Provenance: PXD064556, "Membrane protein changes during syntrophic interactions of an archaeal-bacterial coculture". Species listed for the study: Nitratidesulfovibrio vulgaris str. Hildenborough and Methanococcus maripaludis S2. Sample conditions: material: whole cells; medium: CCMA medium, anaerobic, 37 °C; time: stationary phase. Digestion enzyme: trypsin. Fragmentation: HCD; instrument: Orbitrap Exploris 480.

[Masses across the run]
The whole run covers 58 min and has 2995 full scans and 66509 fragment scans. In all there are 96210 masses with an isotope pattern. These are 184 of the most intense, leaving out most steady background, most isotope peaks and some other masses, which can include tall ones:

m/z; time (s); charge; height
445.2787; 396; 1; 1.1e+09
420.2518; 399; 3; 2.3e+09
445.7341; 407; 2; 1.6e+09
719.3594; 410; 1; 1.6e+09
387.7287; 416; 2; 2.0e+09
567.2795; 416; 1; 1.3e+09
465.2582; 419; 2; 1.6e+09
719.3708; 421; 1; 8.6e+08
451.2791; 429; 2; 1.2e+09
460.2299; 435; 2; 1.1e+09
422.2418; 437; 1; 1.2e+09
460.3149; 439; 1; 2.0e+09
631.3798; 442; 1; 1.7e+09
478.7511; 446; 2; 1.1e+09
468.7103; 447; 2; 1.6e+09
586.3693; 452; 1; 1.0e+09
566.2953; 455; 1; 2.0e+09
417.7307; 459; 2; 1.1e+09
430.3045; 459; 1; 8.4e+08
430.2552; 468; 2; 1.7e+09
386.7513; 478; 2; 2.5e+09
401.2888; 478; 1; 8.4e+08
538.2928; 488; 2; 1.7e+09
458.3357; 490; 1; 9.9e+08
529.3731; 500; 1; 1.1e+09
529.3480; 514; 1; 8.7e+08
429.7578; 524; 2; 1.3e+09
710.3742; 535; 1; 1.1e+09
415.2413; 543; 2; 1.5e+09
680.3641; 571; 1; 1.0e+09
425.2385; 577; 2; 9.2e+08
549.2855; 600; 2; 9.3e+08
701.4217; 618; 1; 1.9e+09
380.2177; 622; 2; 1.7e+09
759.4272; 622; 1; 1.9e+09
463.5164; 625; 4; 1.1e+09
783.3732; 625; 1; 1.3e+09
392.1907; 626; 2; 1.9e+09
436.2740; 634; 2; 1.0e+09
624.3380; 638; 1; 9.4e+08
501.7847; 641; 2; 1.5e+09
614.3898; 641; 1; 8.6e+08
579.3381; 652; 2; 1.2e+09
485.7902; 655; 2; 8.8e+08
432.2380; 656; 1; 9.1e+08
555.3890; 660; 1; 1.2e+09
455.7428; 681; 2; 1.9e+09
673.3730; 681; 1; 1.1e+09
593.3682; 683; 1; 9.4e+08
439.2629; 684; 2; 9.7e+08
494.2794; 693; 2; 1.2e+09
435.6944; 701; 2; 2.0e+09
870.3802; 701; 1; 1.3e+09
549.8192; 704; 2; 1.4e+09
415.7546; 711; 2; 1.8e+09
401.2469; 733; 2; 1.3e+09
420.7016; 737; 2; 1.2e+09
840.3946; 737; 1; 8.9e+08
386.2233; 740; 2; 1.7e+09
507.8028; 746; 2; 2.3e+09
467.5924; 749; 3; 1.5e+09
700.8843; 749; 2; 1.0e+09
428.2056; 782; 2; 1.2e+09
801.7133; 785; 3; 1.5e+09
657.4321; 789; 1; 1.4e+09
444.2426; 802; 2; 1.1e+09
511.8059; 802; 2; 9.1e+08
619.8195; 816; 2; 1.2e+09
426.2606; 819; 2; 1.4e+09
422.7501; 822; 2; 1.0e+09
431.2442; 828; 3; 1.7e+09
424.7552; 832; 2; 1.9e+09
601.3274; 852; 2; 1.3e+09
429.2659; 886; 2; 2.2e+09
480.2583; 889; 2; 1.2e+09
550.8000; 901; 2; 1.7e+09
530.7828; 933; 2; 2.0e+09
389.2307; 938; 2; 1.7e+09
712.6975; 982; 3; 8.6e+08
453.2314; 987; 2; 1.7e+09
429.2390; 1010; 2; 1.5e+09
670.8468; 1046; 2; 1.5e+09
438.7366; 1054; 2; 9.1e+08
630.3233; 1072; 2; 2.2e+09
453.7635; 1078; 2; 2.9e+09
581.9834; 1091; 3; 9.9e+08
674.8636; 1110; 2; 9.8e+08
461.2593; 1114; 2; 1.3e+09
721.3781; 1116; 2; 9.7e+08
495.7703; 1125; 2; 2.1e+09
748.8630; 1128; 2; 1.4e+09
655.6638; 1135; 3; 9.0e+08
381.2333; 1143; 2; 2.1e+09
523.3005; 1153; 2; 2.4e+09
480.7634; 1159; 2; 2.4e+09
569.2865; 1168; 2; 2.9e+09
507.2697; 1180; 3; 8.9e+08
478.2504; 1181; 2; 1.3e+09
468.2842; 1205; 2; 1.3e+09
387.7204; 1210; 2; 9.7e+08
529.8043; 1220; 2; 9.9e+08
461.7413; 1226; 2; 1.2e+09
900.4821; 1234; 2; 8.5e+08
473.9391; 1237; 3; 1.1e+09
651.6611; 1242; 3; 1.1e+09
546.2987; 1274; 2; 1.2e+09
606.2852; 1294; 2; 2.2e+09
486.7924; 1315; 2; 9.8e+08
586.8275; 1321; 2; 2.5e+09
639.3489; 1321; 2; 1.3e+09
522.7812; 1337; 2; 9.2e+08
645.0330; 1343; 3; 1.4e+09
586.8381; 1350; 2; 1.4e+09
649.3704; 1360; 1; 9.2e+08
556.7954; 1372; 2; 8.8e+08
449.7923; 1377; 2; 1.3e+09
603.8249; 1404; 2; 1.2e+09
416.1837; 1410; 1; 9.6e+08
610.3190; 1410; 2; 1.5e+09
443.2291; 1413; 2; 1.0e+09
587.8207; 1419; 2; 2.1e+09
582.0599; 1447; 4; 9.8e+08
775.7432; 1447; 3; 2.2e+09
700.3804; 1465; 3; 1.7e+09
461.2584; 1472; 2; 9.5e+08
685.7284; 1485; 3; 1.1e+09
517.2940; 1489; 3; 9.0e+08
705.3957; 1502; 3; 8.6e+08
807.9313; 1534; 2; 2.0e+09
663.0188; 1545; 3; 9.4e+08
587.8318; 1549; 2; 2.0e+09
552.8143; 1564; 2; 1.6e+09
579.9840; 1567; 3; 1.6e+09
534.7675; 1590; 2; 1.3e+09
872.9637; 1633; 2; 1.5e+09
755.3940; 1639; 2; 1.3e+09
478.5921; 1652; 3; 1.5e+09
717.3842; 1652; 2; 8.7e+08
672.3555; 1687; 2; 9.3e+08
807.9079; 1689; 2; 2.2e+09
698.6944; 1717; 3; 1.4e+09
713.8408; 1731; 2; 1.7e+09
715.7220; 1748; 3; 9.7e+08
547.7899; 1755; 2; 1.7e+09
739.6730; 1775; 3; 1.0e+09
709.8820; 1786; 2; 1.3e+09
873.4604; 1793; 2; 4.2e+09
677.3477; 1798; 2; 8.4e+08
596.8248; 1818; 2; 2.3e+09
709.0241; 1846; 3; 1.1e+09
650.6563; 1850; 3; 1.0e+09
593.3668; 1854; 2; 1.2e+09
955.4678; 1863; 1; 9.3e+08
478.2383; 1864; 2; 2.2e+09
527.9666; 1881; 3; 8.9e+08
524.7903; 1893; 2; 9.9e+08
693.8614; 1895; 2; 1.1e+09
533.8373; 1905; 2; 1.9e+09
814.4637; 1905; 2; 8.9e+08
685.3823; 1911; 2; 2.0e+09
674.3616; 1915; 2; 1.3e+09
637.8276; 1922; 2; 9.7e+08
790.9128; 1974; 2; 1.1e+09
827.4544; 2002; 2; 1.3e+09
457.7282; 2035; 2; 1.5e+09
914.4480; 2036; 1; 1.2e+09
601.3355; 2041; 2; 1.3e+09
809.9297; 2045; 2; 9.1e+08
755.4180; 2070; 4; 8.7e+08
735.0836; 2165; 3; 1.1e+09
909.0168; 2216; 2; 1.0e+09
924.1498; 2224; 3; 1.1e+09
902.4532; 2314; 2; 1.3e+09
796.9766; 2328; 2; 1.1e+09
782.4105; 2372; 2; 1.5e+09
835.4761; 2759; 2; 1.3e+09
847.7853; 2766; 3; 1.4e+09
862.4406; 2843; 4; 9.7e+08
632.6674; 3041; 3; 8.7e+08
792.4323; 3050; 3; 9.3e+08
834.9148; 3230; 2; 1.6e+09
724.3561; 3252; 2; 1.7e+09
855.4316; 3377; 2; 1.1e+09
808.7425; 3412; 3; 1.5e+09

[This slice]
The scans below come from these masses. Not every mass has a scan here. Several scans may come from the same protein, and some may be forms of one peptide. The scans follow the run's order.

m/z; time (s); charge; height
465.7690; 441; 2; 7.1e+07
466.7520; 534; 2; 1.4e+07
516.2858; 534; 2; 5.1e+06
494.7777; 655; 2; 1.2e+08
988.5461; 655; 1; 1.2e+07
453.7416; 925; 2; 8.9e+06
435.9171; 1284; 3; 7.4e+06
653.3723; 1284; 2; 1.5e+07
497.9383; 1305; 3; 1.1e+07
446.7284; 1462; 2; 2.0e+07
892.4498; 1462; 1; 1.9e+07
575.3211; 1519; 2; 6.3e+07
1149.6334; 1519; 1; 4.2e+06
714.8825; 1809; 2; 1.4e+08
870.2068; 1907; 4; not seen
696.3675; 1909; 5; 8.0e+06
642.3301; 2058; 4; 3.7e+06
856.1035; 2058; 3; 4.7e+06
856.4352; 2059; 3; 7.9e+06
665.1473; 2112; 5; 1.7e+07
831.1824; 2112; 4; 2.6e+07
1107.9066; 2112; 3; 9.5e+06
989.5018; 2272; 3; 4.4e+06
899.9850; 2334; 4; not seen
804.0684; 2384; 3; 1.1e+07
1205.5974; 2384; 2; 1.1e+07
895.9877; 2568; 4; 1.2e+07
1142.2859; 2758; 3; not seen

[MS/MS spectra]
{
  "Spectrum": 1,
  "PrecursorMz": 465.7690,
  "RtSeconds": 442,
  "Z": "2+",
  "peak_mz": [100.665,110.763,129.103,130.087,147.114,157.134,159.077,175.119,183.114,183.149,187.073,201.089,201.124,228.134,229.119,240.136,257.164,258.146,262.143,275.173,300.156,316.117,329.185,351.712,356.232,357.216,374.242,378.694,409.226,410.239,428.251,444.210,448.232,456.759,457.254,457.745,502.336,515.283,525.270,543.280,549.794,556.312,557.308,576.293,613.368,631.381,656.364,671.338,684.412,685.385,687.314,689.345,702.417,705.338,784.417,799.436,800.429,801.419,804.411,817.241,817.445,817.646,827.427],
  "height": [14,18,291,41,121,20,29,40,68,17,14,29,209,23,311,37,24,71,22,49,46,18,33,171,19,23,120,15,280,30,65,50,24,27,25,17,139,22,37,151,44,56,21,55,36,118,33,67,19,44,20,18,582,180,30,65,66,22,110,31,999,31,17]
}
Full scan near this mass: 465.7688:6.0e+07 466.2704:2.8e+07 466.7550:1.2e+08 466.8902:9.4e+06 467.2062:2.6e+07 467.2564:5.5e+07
Peaks accounted for:
| m/z | ion |
|---|---|
| 147.114 | y1 +K |
| 275.173 | y2 +Q |
| 374.242 | y3 +V |
| 502.336 | y4 +K |
| 631.381 | y5 +E |
| 702.417 | y6 +A |
| 351.712 | y6^2 |
| 817.445 | y7 +D |
| 409.226 | y7^2 |
| 229.119 | b2 +ID |
| 300.156 | b3 +A |
| 656.364 | b6 +EKV |
| 784.417 | b7 +Q |
| 129.103 | y1-18 |
| 130.087 | y1-17 |
| 257.164 | y2-18 |
| 258.146 | y2-17 |
| 356.232 | y3-18 |
| 357.216 | y3-17 |
| 613.368 | y5-18 |
| 684.412 | y6-18 |
| 685.385 | y6-17 |
| 799.436 | y7-18 |
| 201.124 | a2 |
| 456.759 | precursor-18^2 |
| 457.254 | precursor-17^2 |
| 159.077 | int(DA-28) |
| 187.073 | int(DA) |
| 201.089 | int(AE) |
| 228.134 | int(VQ) |
| 316.117 | int(DAE) |
| 329.185 | int(AEK) |
| 444.210 | int(DAEK) |
Top hit: IDAEKVQK [very strong]
Probable co-eluting peptide: KVEAAQMR, charge 2, m/z 466.75; its peaks: y1 175.119, b4 428.251, y5 576.293, y6 705.338, y7 804.411

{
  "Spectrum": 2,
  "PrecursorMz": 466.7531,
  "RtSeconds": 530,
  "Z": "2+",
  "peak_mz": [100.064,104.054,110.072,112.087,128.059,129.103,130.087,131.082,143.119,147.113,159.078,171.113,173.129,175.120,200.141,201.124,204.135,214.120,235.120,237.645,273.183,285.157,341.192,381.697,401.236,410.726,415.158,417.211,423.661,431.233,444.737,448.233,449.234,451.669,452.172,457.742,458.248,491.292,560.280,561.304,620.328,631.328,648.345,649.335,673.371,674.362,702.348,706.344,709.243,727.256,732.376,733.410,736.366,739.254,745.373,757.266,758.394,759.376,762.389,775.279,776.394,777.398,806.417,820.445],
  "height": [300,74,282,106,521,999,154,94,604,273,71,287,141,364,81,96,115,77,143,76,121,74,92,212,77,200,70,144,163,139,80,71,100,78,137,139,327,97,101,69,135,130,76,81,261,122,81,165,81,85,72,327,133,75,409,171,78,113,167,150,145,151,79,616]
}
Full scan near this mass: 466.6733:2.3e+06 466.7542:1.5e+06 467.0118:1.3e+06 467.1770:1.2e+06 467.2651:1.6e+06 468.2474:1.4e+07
Peaks accounted for:
| m/z | ion |
|---|---|
| 175.120 | y1 +R |
| 648.345 | y5 |
| 762.389 | y6 +N |
| 381.697 | y6^2 |
| 431.233 | y7^2 +V |
| 171.113 | b2 +AV |
| 285.157 | b3 +N |
| 143.119 | a2 |
| 457.742 | precursor-18^2 |
| 112.087 | imm R-17 |
Top hit: AVNSETRR [moderate]

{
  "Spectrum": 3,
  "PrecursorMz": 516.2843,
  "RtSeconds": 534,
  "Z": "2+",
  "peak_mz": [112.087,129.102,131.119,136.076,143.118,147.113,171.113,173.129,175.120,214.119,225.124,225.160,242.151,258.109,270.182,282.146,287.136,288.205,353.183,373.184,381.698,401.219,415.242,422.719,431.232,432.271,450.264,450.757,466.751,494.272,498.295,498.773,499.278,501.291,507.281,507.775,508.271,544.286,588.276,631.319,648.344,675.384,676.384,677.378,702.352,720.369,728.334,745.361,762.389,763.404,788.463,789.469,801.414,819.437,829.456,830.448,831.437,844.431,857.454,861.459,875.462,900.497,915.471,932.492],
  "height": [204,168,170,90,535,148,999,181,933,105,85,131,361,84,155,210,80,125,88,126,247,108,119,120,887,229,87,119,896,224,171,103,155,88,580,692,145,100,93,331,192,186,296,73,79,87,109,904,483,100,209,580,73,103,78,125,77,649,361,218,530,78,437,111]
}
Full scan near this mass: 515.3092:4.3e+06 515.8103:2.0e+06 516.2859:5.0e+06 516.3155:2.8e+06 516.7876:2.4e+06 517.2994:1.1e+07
Peaks accounted for:
| m/z | ion |
|---|---|
| 175.120 | y1 +R |
| 432.271 | y3 +TR |
| 648.344 | y5 +SE |
| 762.389 | y6 +N |
| 381.698 | y6^2 |
| 861.459 | y7 +V |
| 431.232 | y7^2 |
| 932.492 | y8 +A |
| 466.751 | y8^2 |
| 171.113 | b2 +VA |
| 270.182 | b3 +V |
| 857.454 | b8 |
| 415.242 | y3-17 |
| 544.286 | y4-17 |
| 631.319 | y5-17 |
| 745.361 | y6-17 |
| 373.184 | y6-17^2 |
| 844.431 | y7-17 |
| 422.719 | y7-17^2 |
| 915.471 | y8-17 |
| 143.118 | a2 |
| 829.456 | a8 |
| 507.281 | precursor-18^2 |
| 507.775 | precursor-17^2 |
| 214.119 | int(VN) |
| 112.087 | imm R-17 |
Top hit: VAVNSETRR [very strong]

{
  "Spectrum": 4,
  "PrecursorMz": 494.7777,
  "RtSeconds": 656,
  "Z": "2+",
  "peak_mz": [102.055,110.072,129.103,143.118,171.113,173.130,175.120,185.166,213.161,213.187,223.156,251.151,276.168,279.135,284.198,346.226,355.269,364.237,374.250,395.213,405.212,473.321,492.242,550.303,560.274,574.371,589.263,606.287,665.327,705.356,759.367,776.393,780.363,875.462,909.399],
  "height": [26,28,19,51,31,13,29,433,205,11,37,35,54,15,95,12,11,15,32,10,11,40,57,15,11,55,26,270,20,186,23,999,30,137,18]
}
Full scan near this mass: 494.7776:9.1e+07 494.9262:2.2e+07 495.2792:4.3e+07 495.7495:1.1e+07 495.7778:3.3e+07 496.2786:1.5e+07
Peaks accounted for:
| m/z | ion |
|---|---|
| 175.120 | y1 +R |
| 276.168 | y2 +T |
| 405.212 | y3 +E |
| 492.242 | y4 +S |
| 606.287 | y5 +N |
| 705.356 | y6 +V |
| 776.393 | y7 +A |
| 875.462 | y8 +V |
| 213.161 | b2 +IV |
| 284.198 | b3 +A |
| 589.263 | y5-17 |
| 759.367 | y7-17 |
| 185.166 | a2 |
| 143.118 | int(VA-28) |
| 171.113 | int(VA) |
| 102.055 | imm E |
Top hit: IVAVNSETR [very strong]
Probable co-eluting peptide: HILGEDDETVARK, charge 3, m/z 494.93; its peaks: b2 251.151, b3 364.237, y3 374.250, y4 473.321, b5 550.303, y5 574.371, b6 665.327, b8 909.399

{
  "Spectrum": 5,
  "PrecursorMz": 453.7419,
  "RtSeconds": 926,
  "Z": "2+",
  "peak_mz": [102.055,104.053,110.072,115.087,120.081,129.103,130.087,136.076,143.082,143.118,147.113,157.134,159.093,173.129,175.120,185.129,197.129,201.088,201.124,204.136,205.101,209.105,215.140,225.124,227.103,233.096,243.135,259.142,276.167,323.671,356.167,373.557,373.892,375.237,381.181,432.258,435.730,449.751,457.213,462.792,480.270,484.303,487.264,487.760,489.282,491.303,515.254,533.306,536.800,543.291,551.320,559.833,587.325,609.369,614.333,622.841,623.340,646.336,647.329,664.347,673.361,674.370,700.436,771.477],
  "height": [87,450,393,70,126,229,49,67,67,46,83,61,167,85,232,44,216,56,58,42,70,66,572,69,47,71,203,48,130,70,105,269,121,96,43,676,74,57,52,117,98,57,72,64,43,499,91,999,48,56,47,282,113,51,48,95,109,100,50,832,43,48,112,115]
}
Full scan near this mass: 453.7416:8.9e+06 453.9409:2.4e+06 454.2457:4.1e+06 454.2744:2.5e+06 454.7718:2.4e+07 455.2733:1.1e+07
Peaks accounted for:
| m/z | ion |
|---|---|
| 175.120 | y1 +R |
| 276.167 | y2 +T |
| 375.237 | y3 +V |
| 432.258 | y4 +G |
| 533.306 | y5 +T |
| 664.347 | y6 +M |
| 243.135 | b2 +EL |
| 259.142 | y2-17 |
| 646.336 | y6-18 |
| 323.671 | y6-18^2 |
| 225.124 | b2-18 |
| 356.167 | b3-18 |
| 457.213 | b4-18 |
| 102.055 | a1 |
| 215.140 | a2 |
| 173.129 | int(VT-28) |
| 201.124 | int(VT) |
| 205.101 | int(MT-28) |
| 233.096 | int(MT) |
| 104.053 | imm M |
Top hit: ELMTGVTR [very strong]

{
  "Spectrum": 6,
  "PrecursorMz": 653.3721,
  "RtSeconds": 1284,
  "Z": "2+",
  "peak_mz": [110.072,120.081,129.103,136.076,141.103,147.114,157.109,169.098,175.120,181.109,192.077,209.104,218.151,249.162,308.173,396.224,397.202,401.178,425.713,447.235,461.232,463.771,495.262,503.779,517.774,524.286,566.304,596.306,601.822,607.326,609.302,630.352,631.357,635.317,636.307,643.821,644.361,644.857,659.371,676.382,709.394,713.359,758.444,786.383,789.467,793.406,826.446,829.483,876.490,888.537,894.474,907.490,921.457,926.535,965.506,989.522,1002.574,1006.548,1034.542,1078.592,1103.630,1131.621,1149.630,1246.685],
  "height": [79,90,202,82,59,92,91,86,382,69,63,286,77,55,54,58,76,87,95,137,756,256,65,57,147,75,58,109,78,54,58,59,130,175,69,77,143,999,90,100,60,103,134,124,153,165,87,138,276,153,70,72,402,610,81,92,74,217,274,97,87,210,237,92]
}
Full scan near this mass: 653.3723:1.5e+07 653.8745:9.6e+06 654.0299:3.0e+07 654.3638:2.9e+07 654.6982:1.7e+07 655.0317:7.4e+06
Peaks accounted for:
| m/z | ion |
|---|---|
| 175.120 | y1 +R |
| 630.352 | y5 |
| 894.474 | y7 +TY |
| 965.506 | y8 +A |
| 1078.592 | y9 +L |
| 1149.630 | y10 +A |
| 676.382 | b6 |
| 789.467 | b7 +L |
| 888.537 | b8 +V |
| 1002.574 | b9 +N |
| 1131.621 | b10 +E |
| 566.304 | b10^2 |
| 157.109 | y1-18 |
| 401.178 | y3-17 |
| 1103.630 | a10 |
| 644.361 | precursor-18^2 |
| 644.857 | precursor-17^2 |
| 136.076 | imm Y |
Top hit: RALATYLVNER [very strong]
Probable co-eluting peptide: AHVERAEQIPAVQEALAK, charge 3, m/z 654.03; its peaks: y1 147.114, b2 209.104, y2 218.151, b3 308.173, y6 659.371, y7 758.444, y8 829.483, b8 921.457, y9 926.535, b9 1034.542

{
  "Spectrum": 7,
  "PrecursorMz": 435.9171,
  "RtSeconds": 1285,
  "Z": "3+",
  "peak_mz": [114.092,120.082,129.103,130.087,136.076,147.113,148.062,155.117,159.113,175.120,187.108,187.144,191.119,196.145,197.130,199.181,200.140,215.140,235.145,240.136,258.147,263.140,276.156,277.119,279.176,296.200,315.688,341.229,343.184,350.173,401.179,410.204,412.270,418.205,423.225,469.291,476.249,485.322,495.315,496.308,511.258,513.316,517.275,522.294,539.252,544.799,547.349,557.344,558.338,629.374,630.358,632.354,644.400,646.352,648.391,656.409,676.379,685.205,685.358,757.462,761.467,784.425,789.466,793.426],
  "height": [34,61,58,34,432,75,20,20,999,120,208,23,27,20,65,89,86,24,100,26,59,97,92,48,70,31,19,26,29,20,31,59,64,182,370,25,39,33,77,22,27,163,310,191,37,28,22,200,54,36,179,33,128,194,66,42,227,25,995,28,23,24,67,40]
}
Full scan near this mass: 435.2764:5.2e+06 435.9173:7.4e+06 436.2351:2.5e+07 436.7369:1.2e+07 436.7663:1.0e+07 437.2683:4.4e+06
Same neutral mass as scan 6, in a different charge state and at about the same time. Shared peaks include scan 6's b6, b7, y1 and y5.
Peaks accounted for:
| m/z | ion |
|---|---|
| 175.120 | y1 +R |
| 418.205 | y3 +NE |
| 517.275 | y4 +V |
| 630.358 | y5 +L |
| 315.688 | y5^2 |
| 793.426 | y6 +Y |
| 341.229 | b3 +RAL |
| 412.270 | b4 +A |
| 513.316 | b5 +T |
| 676.379 | b6 +Y |
| 789.466 | b7 +L |
| 401.179 | y3-17 |
| 485.322 | a5 |
| 761.467 | a7 |
| 136.076 | imm Y |
Top hit: RALATYLVNER [very strong]
Probable co-eluting peptide: SVYVFEK, charge 2, m/z 436.24; its peaks: y1 147.113, b2 187.108, y2 276.156, b3 350.173, y3 423.225, y4 522.294, y5 685.358, y6 784.425

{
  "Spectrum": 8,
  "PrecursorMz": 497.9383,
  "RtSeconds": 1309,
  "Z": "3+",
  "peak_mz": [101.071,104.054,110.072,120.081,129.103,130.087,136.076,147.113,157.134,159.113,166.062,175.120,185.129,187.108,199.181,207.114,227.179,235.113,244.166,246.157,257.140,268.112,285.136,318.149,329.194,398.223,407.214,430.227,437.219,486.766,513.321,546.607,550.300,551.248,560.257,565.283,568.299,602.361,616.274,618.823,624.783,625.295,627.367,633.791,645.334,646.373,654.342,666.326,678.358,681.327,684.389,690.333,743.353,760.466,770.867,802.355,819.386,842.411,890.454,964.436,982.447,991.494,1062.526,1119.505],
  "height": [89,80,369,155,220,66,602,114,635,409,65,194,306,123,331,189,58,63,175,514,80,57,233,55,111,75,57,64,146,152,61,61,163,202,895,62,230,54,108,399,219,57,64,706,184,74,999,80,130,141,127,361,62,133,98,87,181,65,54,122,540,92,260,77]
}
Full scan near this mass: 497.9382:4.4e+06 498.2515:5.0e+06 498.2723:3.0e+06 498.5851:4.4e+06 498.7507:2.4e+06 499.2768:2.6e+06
Peaks accounted for:
| m/z | ion |
|---|---|
| 175.120 | y1 +R |
| 246.157 | y2 +A |
| 430.227 | y7^2 |
| 486.766 | y8^2 +L |
| 568.299 | y9^2 +Y |
| 618.823 | y10^2 +T |
| 654.342 | y11^2 +A |
| 185.129 | b2 +AL |
| 743.353 | y6-17 |
| 842.411 | y7-17 |
| 645.334 | y11-18^2 |
| 157.134 | a2 |
| 136.076 | imm Y |
Top hit: ALATYLVNERDAR [very strong]

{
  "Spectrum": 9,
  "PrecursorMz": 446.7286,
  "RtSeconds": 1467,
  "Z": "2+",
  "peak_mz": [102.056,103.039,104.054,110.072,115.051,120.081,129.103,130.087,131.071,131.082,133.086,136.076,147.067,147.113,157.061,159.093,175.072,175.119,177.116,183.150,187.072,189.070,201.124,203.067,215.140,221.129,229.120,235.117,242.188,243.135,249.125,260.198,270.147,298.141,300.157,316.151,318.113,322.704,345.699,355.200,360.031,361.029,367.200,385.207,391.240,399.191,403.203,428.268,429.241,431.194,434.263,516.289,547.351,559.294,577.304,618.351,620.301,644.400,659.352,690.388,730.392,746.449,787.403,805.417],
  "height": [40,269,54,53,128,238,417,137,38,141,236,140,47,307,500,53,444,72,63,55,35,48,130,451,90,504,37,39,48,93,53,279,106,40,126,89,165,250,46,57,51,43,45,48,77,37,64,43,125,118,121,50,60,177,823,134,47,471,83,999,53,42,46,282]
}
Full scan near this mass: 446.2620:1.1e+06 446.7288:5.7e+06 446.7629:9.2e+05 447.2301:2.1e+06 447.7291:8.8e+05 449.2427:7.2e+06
Peaks accounted for:
| m/z | ion |
|---|---|
| 147.113 | y1 +K |
| 260.198 | y2 +L |
| 391.240 | y3 +M |
| 577.304 | y5 +EG |
| 690.388 | y6 +L |
| 345.699 | y6^2 |
| 805.417 | y7 +D |
| 203.067 | b2 +SD |
| 316.151 | b3 +L |
| 129.103 | y1-18 |
| 130.087 | y1-17 |
| 242.188 | y2-18 |
| 559.294 | y5-18 |
| 787.403 | y7-18 |
| 298.141 | b3-18 |
| 175.072 | a2 |
| 187.072 | int(EG) |
| 189.070 | int(GM) |
| 201.124 | int(DL-28) |
| 215.140 | int(LE-28) |
| 229.120 | int(DL) |
| 243.135 | int(LE) |
| 300.157 | int(LEG) |
| 318.113 | int(EGM) |
| 431.194 | int(LEGM) |
| 102.056 | imm E |
| 104.054 | imm M |
Top hit: SDLEGMLK [very strong]

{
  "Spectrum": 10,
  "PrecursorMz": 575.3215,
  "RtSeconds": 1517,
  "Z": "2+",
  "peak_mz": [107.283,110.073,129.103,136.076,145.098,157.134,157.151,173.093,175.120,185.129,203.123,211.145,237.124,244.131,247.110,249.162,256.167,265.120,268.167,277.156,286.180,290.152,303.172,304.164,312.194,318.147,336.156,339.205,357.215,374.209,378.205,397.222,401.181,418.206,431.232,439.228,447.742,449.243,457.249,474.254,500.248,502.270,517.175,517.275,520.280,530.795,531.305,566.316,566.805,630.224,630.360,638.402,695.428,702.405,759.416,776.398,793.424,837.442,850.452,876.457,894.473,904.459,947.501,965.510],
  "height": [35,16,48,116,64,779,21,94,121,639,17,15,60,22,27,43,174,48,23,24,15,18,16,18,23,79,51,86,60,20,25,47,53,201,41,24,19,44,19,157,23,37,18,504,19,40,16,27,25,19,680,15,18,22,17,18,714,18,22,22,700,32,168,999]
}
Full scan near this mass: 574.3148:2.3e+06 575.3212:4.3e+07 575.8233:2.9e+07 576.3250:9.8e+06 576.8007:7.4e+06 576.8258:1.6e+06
Compared with scan 7, this peptide measures about 156.10 Da lighter. Recurring here: that scan's y1, y3, y4, y5 and y6. Shifted by that mass: scan 7's b3 to 185.129 (b2 here), b4 to 256.167 (b3 here), b5 to 357.215 (b4 here), b6 to 520.280 (b5 here).
Peaks accounted for:
| m/z | ion |
|---|---|
| 175.120 | y1 +R |
| 304.164 | y2 +E |
| 418.206 | y3 +N |
| 517.275 | y4 +V |
| 630.360 | y5 +L |
| 793.424 | y6 +Y |
| 894.473 | y7 +T |
| 447.742 | y7^2 |
| 965.510 | y8 +A |
| 185.129 | b2 +AL |
| 256.167 | b3 +A |
| 357.215 | b4 +T |
| 520.280 | b5 +Y |
| 401.181 | y3-17 |
| 500.248 | y4-17 |
| 776.398 | y6-17 |
| 876.457 | y7-18 |
| 439.228 | y7-17^2 |
| 947.501 | y8-18 |
| 474.254 | y8-18^2 |
| 530.795 | y9-18^2 |
| 339.205 | b4-18 |
| 502.270 | b5-18 |
| 157.134 | a2 |
| 566.316 | precursor-18^2 |
| 566.805 | precursor-17^2 |
| 145.098 | int(AT-28) |
| 173.093 | int(AT) |
| 237.124 | int(TY-28) |
| 247.110 | int(TY-18) |
| 249.162 | int(YL-28) |
| 265.120 | int(TY) |
| 268.167 | int(LAT-18) |
| 277.156 | int(YL) |
| 286.180 | int(LAT) |
| 318.147 | int(ATY-18) |
| 336.156 | int(ATY) |
| 378.205 | int(TYL) |
| 449.243 | int(LATY) |
| 136.076 | imm Y |
Top hit: ALATYLVNER [very strong]

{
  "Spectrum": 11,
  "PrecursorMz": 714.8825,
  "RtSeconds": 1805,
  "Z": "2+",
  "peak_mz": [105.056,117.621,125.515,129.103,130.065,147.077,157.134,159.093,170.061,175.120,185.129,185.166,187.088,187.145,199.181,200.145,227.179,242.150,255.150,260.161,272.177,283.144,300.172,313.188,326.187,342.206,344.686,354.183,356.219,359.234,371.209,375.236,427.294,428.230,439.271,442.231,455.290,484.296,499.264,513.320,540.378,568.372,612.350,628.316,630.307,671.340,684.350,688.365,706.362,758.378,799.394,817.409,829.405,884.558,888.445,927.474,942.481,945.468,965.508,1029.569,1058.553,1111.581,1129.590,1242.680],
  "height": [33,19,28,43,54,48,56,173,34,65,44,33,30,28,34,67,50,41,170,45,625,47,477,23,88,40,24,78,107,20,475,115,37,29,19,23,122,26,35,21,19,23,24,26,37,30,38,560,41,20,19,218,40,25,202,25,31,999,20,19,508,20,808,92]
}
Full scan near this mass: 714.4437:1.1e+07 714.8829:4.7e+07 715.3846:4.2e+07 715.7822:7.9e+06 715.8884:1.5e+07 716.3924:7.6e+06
Peaks accounted for:
| m/z | ion |
|---|---|
| 175.120 | y1 +R |
| 375.236 | y3 +TV |
| 688.365 | y6 +PTD |
| 344.686 | y6^2 |
| 817.409 | y7 +E |
| 888.445 | y8 +A |
| 945.468 | y9 +G |
| 1058.553 | y10 +L |
| 1129.590 | y11 +A |
| 1242.680 | y12 +L |
| 300.172 | b2 +WL |
| 371.209 | b3 +A |
| 484.296 | b4 +L |
| 612.350 | b6 +GA |
| 671.340 | y6-17 |
| 799.394 | y7-18 |
| 1111.581 | y11-18 |
| 272.177 | a2 |
| 706.362 | precursor-17^2 |
| 157.134 | int(LA-28) |
| 185.129 | int(LA) |
| 242.150 | int(ALG) |
| 313.188 | int(ALGA) |
| 159.093 | imm W |
Top hit: WLALGAEPTDTVR [very strong]

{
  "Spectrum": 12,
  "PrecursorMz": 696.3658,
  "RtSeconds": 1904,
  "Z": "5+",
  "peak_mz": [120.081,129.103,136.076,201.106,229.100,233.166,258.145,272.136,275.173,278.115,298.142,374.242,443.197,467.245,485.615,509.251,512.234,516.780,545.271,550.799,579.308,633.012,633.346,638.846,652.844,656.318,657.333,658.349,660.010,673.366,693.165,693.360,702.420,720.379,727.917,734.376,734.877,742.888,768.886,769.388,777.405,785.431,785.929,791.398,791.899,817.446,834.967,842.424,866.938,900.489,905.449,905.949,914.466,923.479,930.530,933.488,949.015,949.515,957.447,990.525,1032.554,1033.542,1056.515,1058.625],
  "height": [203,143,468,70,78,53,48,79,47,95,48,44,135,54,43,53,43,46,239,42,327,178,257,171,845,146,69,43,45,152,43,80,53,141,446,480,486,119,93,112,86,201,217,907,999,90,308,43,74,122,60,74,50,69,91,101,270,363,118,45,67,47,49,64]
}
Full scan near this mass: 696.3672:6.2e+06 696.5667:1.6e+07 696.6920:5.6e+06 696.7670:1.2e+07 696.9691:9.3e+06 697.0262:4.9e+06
Compared with scan 1, the neutral mass is about 2547.27 Da heavier. Recurring here: that scan's y2, y3, y6 and y7.
Peaks accounted for:
| m/z | ion |
|---|---|
| 275.173 | y2 +QK |
| 374.242 | y3 +V |
| 702.420 | y6 +AEK |
| 817.446 | y7 +D |
| 930.530 | y8 +I |
| 1058.625 | y9 +K |
| 727.917 | y13^2 |
| 485.615 | y13^3 |
| 785.431 | y14^2 +D |
| 834.967 | y15^2 +V |
| 900.489 | y16^2 +M |
| 949.015 | y17^2 +P |
| 633.012 | y17^3 |
| 272.136 | b2 +RD |
| 550.799 | b9^2 |
| 579.308 | b10^2 +G |
| 652.844 | b11^2 +F |
| 734.376 | b12^2 +Y |
| 791.398 | b13^2 +N |
| 905.449 | b15^2 +PM |
| 129.103 | y1-18 |
| 258.145 | y2-17 |
| 467.245 | b4-18 |
| 201.106 | int(PM-28) |
| 229.100 | int(PM) |
| 278.115 | int(YN) |
| 298.142 | int(PAE) |
| 443.197 | int(PMVD) |
| 120.081 | imm F |
| 136.076 | imm Y |
| 633.346 | y17^3 isotope |
| 734.877 | b12^2 isotope |
| 785.929 | y14^2 isotope |
| 791.899 | b13^2 isotope |
| 905.949 | b15^2 isotope |
| 949.515 | y17^2 isotope |
Top hit: RDGRPLEYIGFYNPMVDPAEVKIDAEKVQK [very strong]
Probable co-eluting peptide: VLRTEGYNVVDSVFYNGR, charge 3, m/z 696.69; its peaks: y4 509.251, y5 656.318, y7 842.424, b8 933.488, y8 957.447, b9 1032.554, y9 1056.515

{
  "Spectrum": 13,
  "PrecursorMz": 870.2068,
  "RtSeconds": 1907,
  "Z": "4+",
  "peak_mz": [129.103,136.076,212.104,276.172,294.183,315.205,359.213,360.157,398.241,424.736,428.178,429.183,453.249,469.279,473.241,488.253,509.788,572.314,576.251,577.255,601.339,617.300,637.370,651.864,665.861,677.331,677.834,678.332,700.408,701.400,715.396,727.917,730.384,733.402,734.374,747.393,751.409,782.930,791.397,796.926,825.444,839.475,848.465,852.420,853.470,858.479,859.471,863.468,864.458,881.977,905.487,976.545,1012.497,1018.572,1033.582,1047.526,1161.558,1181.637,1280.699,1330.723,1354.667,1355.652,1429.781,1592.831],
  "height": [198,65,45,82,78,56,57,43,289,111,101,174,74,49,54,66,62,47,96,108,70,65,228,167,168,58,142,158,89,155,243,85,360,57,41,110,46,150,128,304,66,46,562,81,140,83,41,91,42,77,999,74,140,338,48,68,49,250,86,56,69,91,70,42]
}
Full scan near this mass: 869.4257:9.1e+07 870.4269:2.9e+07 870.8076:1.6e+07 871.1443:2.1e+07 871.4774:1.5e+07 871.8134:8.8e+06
The same neutral mass as scan 12, in a different charge state and at about the same time. Shared peaks include that scan's b12^2, b13^2 and y13^2.
Peaks accounted for:
| m/z | ion |
|---|---|
| 727.917 | y13^2 |
| 734.374 | b12^2 |
| 791.397 | b13^2 +N |
| 1012.497 | b17^2 |
| 129.103 | y1-18 |
| 136.076 | imm Y |
Top hit: RDGRPLEYIGFYNPMVDPAEVKIDAEKVQK [weak]
Probable co-eluting peptide: KMVEEIKPDFIVYIGPNPAAPGPK, charge 3, m/z 870.81; its peaks: b3 359.213, y4 398.241, y5 469.279, b4 488.253, b5 617.300, y7 637.370, b6 730.384, y8 751.409, y9 848.465, b7 858.479, y10 905.487, y11 1018.572, y12 1181.637, y13 1280.699, b12 1429.781, b13 1592.831

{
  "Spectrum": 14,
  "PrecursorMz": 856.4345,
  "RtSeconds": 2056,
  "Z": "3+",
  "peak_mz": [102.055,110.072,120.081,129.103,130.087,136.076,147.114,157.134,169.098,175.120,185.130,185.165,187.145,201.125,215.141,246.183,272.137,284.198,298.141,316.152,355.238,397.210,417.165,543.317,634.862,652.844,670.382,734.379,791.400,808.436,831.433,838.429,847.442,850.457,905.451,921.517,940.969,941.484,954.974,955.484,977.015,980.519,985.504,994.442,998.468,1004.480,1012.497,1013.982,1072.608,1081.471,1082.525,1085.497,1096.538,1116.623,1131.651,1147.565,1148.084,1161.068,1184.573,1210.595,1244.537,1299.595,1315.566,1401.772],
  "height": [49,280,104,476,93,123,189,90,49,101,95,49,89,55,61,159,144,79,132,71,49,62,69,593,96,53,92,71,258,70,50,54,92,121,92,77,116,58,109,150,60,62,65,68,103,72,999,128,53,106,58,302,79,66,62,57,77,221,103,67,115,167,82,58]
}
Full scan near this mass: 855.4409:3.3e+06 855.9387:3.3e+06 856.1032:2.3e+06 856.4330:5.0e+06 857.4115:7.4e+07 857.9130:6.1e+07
Peaks accounted for:
| m/z | ion |
|---|---|
| 147.114 | y1 +K |
| 246.183 | y2 +V |
| 543.317 | y5 +PAE |
| 985.504 | y9 |
| 1148.084 | y20^2 |
| 272.137 | b2 +RD |
| 652.844 | b11^2 |
| 734.379 | b12^2 +Y |
| 791.400 | b13^2 +N |
| 905.451 | b15^2 +PM |
| 954.974 | b16^2 +V |
| 1012.497 | b17^2 +D |
| 1096.538 | b19^2 +PA |
| 1161.068 | b20^2 +E |
| 1210.595 | b21^2 +V |
| 129.103 | y1-18 |
| 130.087 | y1-17 |
| 1082.525 | y10-17 |
| 169.098 | int(PA) |
| 298.141 | int(PAE) |
| 397.210 | int(PAEV) |
| 102.055 | imm E |
| 120.081 | imm F |
| 136.076 | imm Y |
| 955.484 | b16^2 isotope |
Top hit: RDGRPLEYIGFYNPMVDPAEVK at M+1 [strong]

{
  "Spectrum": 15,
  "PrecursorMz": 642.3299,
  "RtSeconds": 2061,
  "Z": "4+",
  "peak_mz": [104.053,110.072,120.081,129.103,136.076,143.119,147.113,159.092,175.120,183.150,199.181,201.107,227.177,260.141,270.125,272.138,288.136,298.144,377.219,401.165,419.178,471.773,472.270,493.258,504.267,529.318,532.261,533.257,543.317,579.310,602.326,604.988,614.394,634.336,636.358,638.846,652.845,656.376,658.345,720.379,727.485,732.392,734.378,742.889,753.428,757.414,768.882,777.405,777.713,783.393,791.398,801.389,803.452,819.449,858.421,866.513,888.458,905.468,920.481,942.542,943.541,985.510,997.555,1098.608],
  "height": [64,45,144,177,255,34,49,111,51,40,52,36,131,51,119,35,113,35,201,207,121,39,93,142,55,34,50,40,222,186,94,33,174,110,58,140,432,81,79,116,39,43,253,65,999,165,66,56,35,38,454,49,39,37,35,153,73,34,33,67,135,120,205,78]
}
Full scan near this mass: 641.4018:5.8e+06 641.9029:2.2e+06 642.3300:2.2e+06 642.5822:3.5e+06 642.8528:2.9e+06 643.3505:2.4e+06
Relative to scan 12, the neutral mass is about 911.50 Da lighter. Recurring here: scan 12's b2, b10^2, b11^2, b12^2 and b13^2. Moved by the same mass, divided by the ion's charge: scan 12's y17^2 to 493.258 (y9^2 here).
Peaks accounted for:
| m/z | ion |
|---|---|
| 147.113 | y1 +K |
| 543.317 | y5 |
| 658.345 | y6 +D |
| 757.414 | y7 +V |
| 888.458 | y8 +M |
| 985.510 | y9 +P |
| 493.258 | y9^2 |
| 272.138 | b2 +RD |
| 579.310 | b10^2 |
| 652.845 | b11^2 +F |
| 734.378 | b12^2 +Y |
| 791.398 | b13^2 +N |
| 129.103 | y1-18 |
| 298.144 | int(PAE) |
| 104.053 | imm M |
| 120.081 | imm F |
| 136.076 | imm Y |
Top hit: RDGRPLEYIGFYNPMVDPAEVK [strong]
Probable co-eluting peptide: WTMLPPEAALR, charge 2, m/z 642.85; its peaks: y1 175.120, b2 288.136, b3 419.178, b4 532.261, y6 656.376, y7 753.428, y8 866.513, y9 997.555, y10 1098.608

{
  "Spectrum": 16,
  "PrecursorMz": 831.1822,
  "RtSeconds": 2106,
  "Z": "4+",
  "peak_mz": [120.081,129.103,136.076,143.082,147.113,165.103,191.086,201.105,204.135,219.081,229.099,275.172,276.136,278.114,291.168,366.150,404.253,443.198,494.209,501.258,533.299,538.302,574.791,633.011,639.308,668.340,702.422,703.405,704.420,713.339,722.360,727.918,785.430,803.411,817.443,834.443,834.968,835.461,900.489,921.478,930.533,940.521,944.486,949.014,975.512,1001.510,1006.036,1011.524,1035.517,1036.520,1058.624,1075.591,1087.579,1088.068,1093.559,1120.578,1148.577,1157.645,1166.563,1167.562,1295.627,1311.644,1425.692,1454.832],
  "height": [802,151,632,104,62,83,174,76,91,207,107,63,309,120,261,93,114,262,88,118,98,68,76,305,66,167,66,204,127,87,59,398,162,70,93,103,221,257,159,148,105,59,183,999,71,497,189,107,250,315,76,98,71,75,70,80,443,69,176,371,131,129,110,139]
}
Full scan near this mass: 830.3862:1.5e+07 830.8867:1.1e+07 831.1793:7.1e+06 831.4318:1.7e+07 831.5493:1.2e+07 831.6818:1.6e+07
Relative to scan 12, the neutral mass is about 156.09 Da lighter. Shared peaks include that scan's y8, y9, y13^2, y14^2, y15^2, y16^2, y17^2 and y17^3. Moved by the same mass, divided by the ion's charge: scan 12's b10^2 to 501.258 (b9^2 here), b11^2 to 574.791 (b10^2 here), b13^2 to 713.339 (b12^2 here).
Peaks accounted for:
| m/z | ion |
|---|---|
| 147.113 | y1 +K |
| 275.172 | y2 +Q |
| 702.422 | y6 |
| 817.443 | y7 +D |
| 930.533 | y8 +I |
| 1058.624 | y9 +K |
| 1454.832 | y13 |
| 727.918 | y13^2 |
| 785.430 | y14^2 +D |
| 834.968 | y15^2 +V |
| 900.489 | y16^2 +M |
| 949.014 | y17^2 +P |
| 633.011 | y17^3 |
| 1006.036 | y18^2 +N |
| 1087.579 | y19^2 +Y |
| 668.340 | b6 |
| 944.486 | b8 +YI |
| 1001.510 | b9 +G |
| 501.258 | b9^2 |
| 1148.577 | b10 +F |
| 574.791 | b10^2 |
| 1311.644 | b11 +Y |
| 1425.692 | b12 +N |
| 713.339 | b12^2 |
| 129.103 | y1-18 |
| 1120.578 | a10 |
| 201.105 | int(PM-28) |
| 229.099 | int(PM) |
| 278.114 | int(YN) |
| 443.198 | int(PMVD) |
| 120.081 | imm F |
| 136.076 | imm Y |
Top hit: DGRPLEYIGFYNPMVDPAEVKIDAEKVQK [very strong]
Probable co-eluting peptide: SMFQMNSMGLEISGK, charge 2, m/z 830.39; its peaks: y2 204.135, b2 219.081, y3 291.168, b3 366.150, y4 404.253, b4 494.209, y5 533.299, y7 703.405, y8 834.443, y9 921.478, y10 1035.517, y11 1166.563

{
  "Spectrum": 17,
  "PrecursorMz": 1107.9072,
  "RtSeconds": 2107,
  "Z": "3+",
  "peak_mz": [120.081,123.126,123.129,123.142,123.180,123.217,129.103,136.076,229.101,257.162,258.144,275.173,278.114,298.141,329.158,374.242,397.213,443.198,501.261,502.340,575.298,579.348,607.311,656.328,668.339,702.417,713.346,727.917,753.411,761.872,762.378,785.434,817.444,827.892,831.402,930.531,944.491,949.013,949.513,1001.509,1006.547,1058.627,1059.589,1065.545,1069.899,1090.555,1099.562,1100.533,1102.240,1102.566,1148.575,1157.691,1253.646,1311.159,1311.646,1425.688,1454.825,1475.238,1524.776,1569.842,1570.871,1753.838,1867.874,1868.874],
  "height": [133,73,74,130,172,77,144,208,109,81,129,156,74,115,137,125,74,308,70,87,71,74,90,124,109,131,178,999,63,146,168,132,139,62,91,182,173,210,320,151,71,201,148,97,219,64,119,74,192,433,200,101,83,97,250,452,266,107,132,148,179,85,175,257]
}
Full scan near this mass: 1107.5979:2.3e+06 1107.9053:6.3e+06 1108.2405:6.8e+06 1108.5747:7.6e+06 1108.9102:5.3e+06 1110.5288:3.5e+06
The same neutral mass as scan 16, in a different charge state and at about the same time. The peaks in common include that scan's y6, y7, y8, y9, y13, y13^2, y14^2 and y17^2.
Peaks accounted for:
| m/z | ion |
|---|---|
| 275.173 | y2 +QK |
| 374.242 | y3 +V |
| 502.340 | y4 +K |
| 702.417 | y6 +AE |
| 817.444 | y7 +D |
| 930.531 | y8 +I |
| 1058.627 | y9 +K |
| 1157.691 | y10 +V |
| 579.348 | y10^2 |
| 1454.825 | y13 +PAE |
| 727.917 | y13^2 |
| 1569.842 | y14 +D |
| 785.434 | y14^2 |
| 949.013 | y17^2 +PMV |
| 329.158 | b3 +DGR |
| 668.339 | b6 +PLE |
| 831.402 | b7 +Y |
| 944.491 | b8 +I |
| 1001.509 | b9 +G |
| 501.261 | b9^2 |
| 1148.575 | b10 +F |
| 1311.646 | b11 +Y |
| 656.328 | b11^2 |
| 1425.688 | b12 +N |
| 713.346 | b12^2 |
| 761.872 | b13^2 +P |
| 1867.874 | b16 +MVD |
| 129.103 | y1-18 |
| 257.162 | y2-18 |
| 258.144 | y2-17 |
| 1102.240 | precursor-17^3 |
| 229.101 | int(PM) |
| 278.114 | int(YN) |
| 298.141 | int(PAE) |
| 397.213 | int(PAEV) |
| 443.198 | int(PMVD) |
| 120.081 | imm F |
| 136.076 | imm Y |
| 762.378 | b13^2 isotope |
| 949.513 | y17^2 isotope |
| 1102.566 | precursor-17^3 isotope |
| 1868.874 | b16 isotope |
Top hit: DGRPLEYIGFYNPMVDPAEVKIDAEKVQK [very strong]

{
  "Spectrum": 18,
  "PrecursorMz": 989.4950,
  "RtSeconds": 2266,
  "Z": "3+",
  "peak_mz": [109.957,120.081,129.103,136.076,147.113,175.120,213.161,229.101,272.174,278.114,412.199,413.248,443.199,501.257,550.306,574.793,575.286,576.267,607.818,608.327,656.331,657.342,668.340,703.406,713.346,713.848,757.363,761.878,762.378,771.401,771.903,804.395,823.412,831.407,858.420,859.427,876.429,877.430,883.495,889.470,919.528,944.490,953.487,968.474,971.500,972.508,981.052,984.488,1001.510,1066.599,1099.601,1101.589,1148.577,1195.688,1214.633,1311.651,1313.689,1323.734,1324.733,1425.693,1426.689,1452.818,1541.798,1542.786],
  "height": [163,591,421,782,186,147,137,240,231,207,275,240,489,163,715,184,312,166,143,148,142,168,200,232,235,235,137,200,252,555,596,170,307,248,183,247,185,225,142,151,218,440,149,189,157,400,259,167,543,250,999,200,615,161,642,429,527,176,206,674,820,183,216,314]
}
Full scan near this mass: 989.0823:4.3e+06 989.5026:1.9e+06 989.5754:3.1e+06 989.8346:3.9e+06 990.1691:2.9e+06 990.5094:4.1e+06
Compared with scan 16, the neutral mass is about 355.24 Da lighter. The peaks in common include that scan's b9, b9^2, b10, b10^2, b11, b12, b12^2 and y1. Shifted by that mass, divided by the ion's charge: scan 16's y13 to 1099.601 (y10 here), y13^2 to 550.306 (y10^2 here), y14^2 to 607.818 (y11^2 here), y17^2 to 771.401 (y14^2 here).
Peaks accounted for:
| m/z | ion |
|---|---|
| 147.113 | y1 +K |
| 703.406 | y6 |
| 1099.601 | y10 |
| 550.306 | y10^2 |
| 1214.633 | y11 +D |
| 607.818 | y11^2 |
| 1313.689 | y12 +V |
| 1541.798 | y14 +PM |
| 771.401 | y14^2 |
| 668.340 | b6 |
| 831.407 | b7 +Y |
| 944.490 | b8 +I |
| 1001.510 | b9 +G |
| 501.257 | b9^2 |
| 1148.577 | b10 +F |
| 574.793 | b10^2 |
| 1311.651 | b11 +Y |
| 656.331 | b11^2 |
| 1425.693 | b12 +N |
| 713.346 | b12^2 |
| 761.878 | b13^2 +P |
| 129.103 | y1-18 |
| 984.488 | b9-17 |
| 229.101 | int(PM) |
| 278.114 | int(YN) |
| 443.199 | int(PMVD) |
| 120.081 | imm F |
| 136.076 | imm Y |
| 713.848 | b12^2 isotope |
| 762.378 | b13^2 isotope |
| 771.903 | y14^2 isotope |
| 1426.689 | b12 isotope |
Top hit: DGRPLEYIGFYNPMVDPAEVKIDAEK [very strong]

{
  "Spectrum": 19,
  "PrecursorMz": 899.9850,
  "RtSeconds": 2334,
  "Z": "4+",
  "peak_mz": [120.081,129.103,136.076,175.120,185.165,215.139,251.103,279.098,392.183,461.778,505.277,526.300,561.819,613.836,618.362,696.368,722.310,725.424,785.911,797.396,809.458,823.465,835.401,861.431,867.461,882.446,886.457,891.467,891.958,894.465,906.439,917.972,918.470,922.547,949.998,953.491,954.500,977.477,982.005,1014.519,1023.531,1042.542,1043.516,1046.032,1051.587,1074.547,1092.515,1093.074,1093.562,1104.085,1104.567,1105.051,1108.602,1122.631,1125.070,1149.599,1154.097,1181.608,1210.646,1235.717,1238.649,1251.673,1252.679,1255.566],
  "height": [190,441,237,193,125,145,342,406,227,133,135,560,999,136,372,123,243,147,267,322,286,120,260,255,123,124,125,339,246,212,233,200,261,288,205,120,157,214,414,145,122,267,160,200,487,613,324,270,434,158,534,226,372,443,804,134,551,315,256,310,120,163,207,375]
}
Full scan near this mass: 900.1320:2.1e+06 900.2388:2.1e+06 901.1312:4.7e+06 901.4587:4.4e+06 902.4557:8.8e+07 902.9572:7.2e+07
Peaks accounted for:
| m/z | ion |
|---|---|
| 175.120 | y1 +R |
| 613.836 | y11^2 |
| 797.396 | y14^2 +GYM(+15.99) |
| 861.431 | y15^2 +Q |
| 917.972 | y16^2 +L |
| 953.491 | y17^2 +A |
| 982.005 | y18^2 +G |
| 1046.032 | y19^2 +Q |
| 1074.547 | y20^2 +G |
| 1125.070 | y21^2 +T |
| 1181.608 | y22^2 +I |
| 922.547 | b9 |
| 461.778 | b9^2 |
| 1051.587 | b10 +E |
| 526.300 | b10^2 |
| 1122.631 | b11 +A |
| 561.819 | b11^2 |
| 1235.717 | b12 +L |
| 618.362 | b12^2 |
| 725.424 | b14^2 +IT |
| 949.998 | y18-64^2 |
| 1042.542 | y20-64^2 |
| 1093.074 | y21-64^2 |
| 809.458 | b16-17^2 |
| 215.139 | int(LT) |
| 120.081 | imm F |
| 136.076 | imm Y |
| 918.470 | y16^2 isotope |
Top hit: IANRPLTGVEALITGQGALQGYM(+15.99)PPFVGTPAERR [strong]

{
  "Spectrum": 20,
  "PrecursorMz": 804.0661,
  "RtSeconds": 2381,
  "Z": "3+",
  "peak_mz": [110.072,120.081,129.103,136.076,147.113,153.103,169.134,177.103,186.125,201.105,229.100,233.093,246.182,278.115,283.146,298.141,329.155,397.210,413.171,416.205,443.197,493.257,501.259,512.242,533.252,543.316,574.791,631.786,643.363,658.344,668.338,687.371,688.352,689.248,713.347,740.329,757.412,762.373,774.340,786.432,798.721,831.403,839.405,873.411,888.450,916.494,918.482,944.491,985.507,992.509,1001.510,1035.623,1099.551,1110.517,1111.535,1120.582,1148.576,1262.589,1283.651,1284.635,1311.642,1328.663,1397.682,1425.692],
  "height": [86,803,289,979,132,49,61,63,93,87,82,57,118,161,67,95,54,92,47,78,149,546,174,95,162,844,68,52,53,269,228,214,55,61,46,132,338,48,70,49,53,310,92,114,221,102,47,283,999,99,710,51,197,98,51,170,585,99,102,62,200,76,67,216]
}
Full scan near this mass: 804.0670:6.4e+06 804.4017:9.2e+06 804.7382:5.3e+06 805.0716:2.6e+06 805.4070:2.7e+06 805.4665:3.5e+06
Compared with scan 15, this peptide measures about 156.11 Da lighter. The peaks in common include scan 15's y1, y5, y6, y7, y8, y9 and y9^2. Shifted by that mass, divided by the ion's charge: that scan's b10^2 to 501.259 (b9^2 here), b11^2 to 574.791 (b10^2 here), b13^2 to 713.347 (b12^2 here).
Peaks accounted for:
| m/z | ion |
|---|---|
| 147.113 | y1 +K |
| 246.182 | y2 +V |
| 543.316 | y5 +PAE |
| 658.344 | y6 +D |
| 757.412 | y7 +V |
| 888.450 | y8 +M |
| 985.507 | y9 +P |
| 493.257 | y9^2 |
| 1099.551 | y10 +N |
| 329.155 | b3 +DGR |
| 668.338 | b6 +PLE |
| 831.403 | b7 +Y |
| 416.205 | b7^2 |
| 944.491 | b8 +I |
| 1001.510 | b9 +G |
| 501.259 | b9^2 |
| 1148.576 | b10 +F |
| 574.791 | b10^2 |
| 1311.642 | b11 +Y |
| 1425.692 | b12 +N |
| 713.347 | b12^2 |
| 129.103 | y1-18 |
| 916.494 | a8 |
| 1120.582 | a10 |
| 1283.651 | a11 |
| 1397.682 | a12 |
| 201.105 | int(PM-28) |
| 229.100 | int(PM) |
| 278.115 | int(YN) |
| 298.141 | int(PAE) |
| 397.210 | int(PAEV) |
| 413.171 | int(DPAE) |
| 443.197 | int(PMVD) |
| 120.081 | imm F |
| 136.076 | imm Y |
Top hit: DGRPLEYIGFYNPMVDPAEVK [very strong]

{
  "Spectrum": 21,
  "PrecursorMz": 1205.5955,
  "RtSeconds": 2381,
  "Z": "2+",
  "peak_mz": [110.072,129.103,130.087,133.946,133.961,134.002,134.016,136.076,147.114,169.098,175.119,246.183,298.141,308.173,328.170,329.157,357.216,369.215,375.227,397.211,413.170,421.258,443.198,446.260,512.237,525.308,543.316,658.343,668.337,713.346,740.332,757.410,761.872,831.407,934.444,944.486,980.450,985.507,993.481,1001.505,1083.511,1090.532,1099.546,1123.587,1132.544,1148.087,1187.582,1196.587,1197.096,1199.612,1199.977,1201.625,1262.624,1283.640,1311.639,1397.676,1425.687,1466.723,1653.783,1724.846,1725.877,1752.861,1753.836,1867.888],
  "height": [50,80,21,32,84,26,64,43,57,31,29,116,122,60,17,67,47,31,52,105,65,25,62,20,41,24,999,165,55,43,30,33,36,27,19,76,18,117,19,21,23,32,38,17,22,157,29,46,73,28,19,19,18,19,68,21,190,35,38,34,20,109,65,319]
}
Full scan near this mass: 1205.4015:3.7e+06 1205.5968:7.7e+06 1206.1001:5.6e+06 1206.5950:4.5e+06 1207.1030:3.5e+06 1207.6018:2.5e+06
The same neutral mass as scan 20, in a different charge state and at about the same time. Shared peaks include scan 20's b12^2, y1, y2, y5, y6, y7, y9 and y10.
Peaks accounted for:
| m/z | ion |
|---|---|
| 147.114 | y1 +K |
| 246.183 | y2 +V |
| 375.227 | y3 +E |
| 446.260 | y4 +A |
| 543.316 | y5 +P |
| 658.343 | y6 +D |
| 757.410 | y7 +V |
| 985.507 | y9 +PM |
| 1099.546 | y10 +N |
| 1262.624 | y11 +Y |
| 1466.723 | y13 +GF |
| 1148.087 | y20^2 |
| 329.157 | b3 +DGR |
| 668.337 | b6 +PLE |
| 831.407 | b7 +Y |
| 944.486 | b8 +I |
| 1001.505 | b9 +G |
| 1311.639 | b11 +FY |
| 1425.687 | b12 +N |
| 713.346 | b12^2 |
| 761.872 | b13^2 +P |
| 1653.783 | b14 +M |
| 1752.861 | b15 +V |
| 1867.888 | b16 +D |
| 934.444 | b16^2 |
| 1132.544 | b20^2 |
| 129.103 | y1-18 |
| 130.087 | y1-17 |
| 357.216 | y3-18 |
| 525.308 | y5-18 |
| 1724.846 | y15-18 |
| 1283.640 | a11 |
| 1196.587 | precursor-18^2 |
| 1197.096 | precursor-17^2 |
| 169.098 | int(PA) |
| 298.141 | int(PAE) |
| 328.170 | int(PMV) |
| 397.211 | int(PAEV) |
| 413.170 | int(DPAE) |
| 443.198 | int(PMVD) |
| 136.076 | imm Y |
Top hit: DGRPLEYIGFYNPMVDPAEVK [very strong]

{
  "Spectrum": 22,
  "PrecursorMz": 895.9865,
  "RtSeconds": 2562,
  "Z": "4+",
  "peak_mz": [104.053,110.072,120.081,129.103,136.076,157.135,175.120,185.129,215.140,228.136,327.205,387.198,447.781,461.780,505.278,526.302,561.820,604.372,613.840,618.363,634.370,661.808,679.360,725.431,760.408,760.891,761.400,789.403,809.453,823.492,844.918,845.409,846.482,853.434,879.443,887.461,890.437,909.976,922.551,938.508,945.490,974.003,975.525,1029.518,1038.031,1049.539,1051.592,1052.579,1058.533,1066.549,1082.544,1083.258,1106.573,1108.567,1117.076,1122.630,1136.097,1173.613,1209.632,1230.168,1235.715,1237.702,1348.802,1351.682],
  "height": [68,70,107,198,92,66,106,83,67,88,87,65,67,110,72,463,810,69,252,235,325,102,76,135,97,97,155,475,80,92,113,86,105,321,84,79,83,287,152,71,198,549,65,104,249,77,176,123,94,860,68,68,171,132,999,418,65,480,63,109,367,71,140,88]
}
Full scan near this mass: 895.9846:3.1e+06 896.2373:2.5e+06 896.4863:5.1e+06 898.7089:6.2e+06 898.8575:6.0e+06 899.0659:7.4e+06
Compared with scan 19, the neutral mass is about 15.99 Da lighter. Shared peaks include scan 19's b10^2, b11, b11^2, b12, b12^2, b14^2, y1 and y11^2. Shifted by that mass, divided by the ion's charge: scan 19's y14^2 to 789.403, y15^2 to 853.434, y16^2 to 909.976, y17^2 to 945.490, y18^2 to 974.003.
Peaks accounted for:
| m/z | ion |
|---|---|
| 175.120 | y1 +R |
| 613.840 | y11^2 |
| 679.360 | y12^2 +M |
| 760.891 | y13^2 +Y |
| 789.403 | y14^2 +G |
| 853.434 | y15^2 +Q |
| 909.976 | y16^2 +L |
| 945.490 | y17^2 +A |
| 974.003 | y18^2 +G |
| 1038.031 | y19^2 +Q |
| 1066.549 | y20^2 +G |
| 1117.076 | y21^2 +T |
| 1173.613 | y22^2 +I |
| 185.129 | b2 +IA |
| 922.551 | b9 |
| 461.780 | b9^2 |
| 1051.592 | b10 +E |
| 526.302 | b10^2 |
| 1122.630 | b11 +A |
| 561.820 | b11^2 |
| 1235.715 | b12 +L |
| 618.363 | b12^2 |
| 1348.802 | b13 +I |
| 725.431 | b14^2 +T |
| 846.482 | b17^2 +GQG |
| 844.918 | y15-17^2 |
| 1029.518 | y19-17^2 |
| 1108.567 | y21-17^2 |
| 809.453 | b16-17^2 |
| 157.135 | a2 |
| 215.140 | int(LT) |
| 104.053 | imm M |
| 120.081 | imm F |
| 136.076 | imm Y |
Top hit: IANRPLTGVEALITGQGALQGYMPPFVGTPAERR [very strong]

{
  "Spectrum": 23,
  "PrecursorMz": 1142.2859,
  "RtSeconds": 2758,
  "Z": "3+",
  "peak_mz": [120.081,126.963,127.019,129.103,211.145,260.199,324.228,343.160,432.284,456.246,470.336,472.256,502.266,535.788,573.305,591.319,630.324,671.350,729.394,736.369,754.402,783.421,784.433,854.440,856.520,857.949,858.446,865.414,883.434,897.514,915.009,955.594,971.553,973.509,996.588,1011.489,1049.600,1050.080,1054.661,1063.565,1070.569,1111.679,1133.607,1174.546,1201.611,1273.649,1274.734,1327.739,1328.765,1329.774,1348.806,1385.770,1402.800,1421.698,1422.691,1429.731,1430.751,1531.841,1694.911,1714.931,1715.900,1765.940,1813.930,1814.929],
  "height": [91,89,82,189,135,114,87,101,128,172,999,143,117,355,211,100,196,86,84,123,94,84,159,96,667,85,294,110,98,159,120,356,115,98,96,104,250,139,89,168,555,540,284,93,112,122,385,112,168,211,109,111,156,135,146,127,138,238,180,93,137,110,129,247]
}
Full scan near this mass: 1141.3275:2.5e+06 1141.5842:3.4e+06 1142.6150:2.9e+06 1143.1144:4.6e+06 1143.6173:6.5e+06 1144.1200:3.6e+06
Peaks accounted for:
| m/z | ion |
|---|---|
| 472.256 | y4 |
| 573.305 | y5 +T |
| 630.324 | y6 +G |
| 729.394 | y7 +V |
| 973.509 | y9 +PF |
| 1070.569 | y10 +P |
| 535.788 | y10^2 |
| 1201.611 | y11 +M |
| 1421.698 | y13 +GY |
| 1348.806 | b13 |
| 858.446 | y8-18 |
| 502.266 | int(PFVGT) |
| 120.081 | imm F |
| 1422.691 | y13 isotope |
Top hit: IANRPLTGVEALITGQGALQGYMPPFVGTPAER [strong]
Probable co-eluting peptide: TGTLFAYEQYGVVPDIVTLAK, charge 2, m/z 1143.12; its peaks: y4 432.284, b6 591.319, y8 856.520, y9 955.594, b9 1011.489, y10 1054.661, y11 1111.679, b10 1174.546, y13 1402.800, y14 1531.841, y15 1694.911, y16 1765.940

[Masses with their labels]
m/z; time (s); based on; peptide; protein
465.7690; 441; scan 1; IDAEKVQK; rpsP
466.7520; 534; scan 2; AVNSETRR (uncertain); rpsP, if the peptide is right
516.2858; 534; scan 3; VAVNSETRR; rpsP
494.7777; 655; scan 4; IVAVNSETR; rpsP
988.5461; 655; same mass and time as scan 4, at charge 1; IVAVNSETR; rpsP
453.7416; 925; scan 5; ELMTGVTR; Cytochrome c family protein (Q728W8)
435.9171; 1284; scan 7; RALATYLVNER; Cytochrome c family protein (Q728W8)
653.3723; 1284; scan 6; RALATYLVNER; Cytochrome c family protein (Q728W8)
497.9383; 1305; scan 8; ALATYLVNERDAR; Cytochrome c family protein (Q728W8)
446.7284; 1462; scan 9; SDLEGMLK; Cytochrome c family protein (Q728W8)
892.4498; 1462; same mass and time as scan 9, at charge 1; SDLEGMLK; Cytochrome c family protein (Q728W8)
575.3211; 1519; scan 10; ALATYLVNER; Cytochrome c family protein (Q728W8)
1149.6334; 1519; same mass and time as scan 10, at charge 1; ALATYLVNER; Cytochrome c family protein (Q728W8)
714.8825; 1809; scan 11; WLALGAEPTDTVR; rpsP
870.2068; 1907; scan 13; RDGRPLEYIGFYNPMVDPAEVKIDAEKVQK (uncertain); rpsP, if the peptide is right
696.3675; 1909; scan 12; RDGRPLEYIGFYNPMVDPAEVKIDAEKVQK; rpsP
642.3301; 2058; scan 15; RDGRPLEYIGFYNPMVDPAEVK; rpsP
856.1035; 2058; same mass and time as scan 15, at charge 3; RDGRPLEYIGFYNPMVDPAEVK; rpsP
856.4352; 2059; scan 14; RDGRPLEYIGFYNPMVDPAEVK at M+1; rpsP
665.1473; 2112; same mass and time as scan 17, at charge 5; DGRPLEYIGFYNPMVDPAEVKIDAEKVQK; rpsP
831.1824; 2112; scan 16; DGRPLEYIGFYNPMVDPAEVKIDAEKVQK; rpsP
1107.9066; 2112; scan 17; DGRPLEYIGFYNPMVDPAEVKIDAEKVQK; rpsP
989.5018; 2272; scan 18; DGRPLEYIGFYNPMVDPAEVKIDAEK; rpsP
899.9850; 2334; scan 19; IANRPLTGVEALITGQGALQGYM(+15.99)PPFVGTPAERR; Cytochrome c family protein (Q728W8)
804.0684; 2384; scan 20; DGRPLEYIGFYNPMVDPAEVK; rpsP
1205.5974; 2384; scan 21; DGRPLEYIGFYNPMVDPAEVK; rpsP
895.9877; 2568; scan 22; IANRPLTGVEALITGQGALQGYMPPFVGTPAERR; Cytochrome c family protein (Q728W8)
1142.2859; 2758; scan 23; IANRPLTGVEALITGQGALQGYMPPFVGTPAER; Cytochrome c family protein (Q728W8)

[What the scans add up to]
- Scans 1, 3, 4, 11, 12, 14, 15, 16, 17, 18, 20 and 21: 9 peptides of Small ribosomal subunit protein bS16 (rpsP, P62229, Nitratidesulfovibrio vulgaris). These scans cover residues 20-71 of its 79 residues. Scans 2 and 13 may belong here too.
- Scans 5, 6, 7, 8, 9, 10, 19, 22 and 23: 7 peptides of Cytochrome c family protein (DVU_2484, Q728W8, Nitratidesulfovibrio vulgaris). These scans cover residues 210-217, 331-338 and 382-428 of its 430 residues.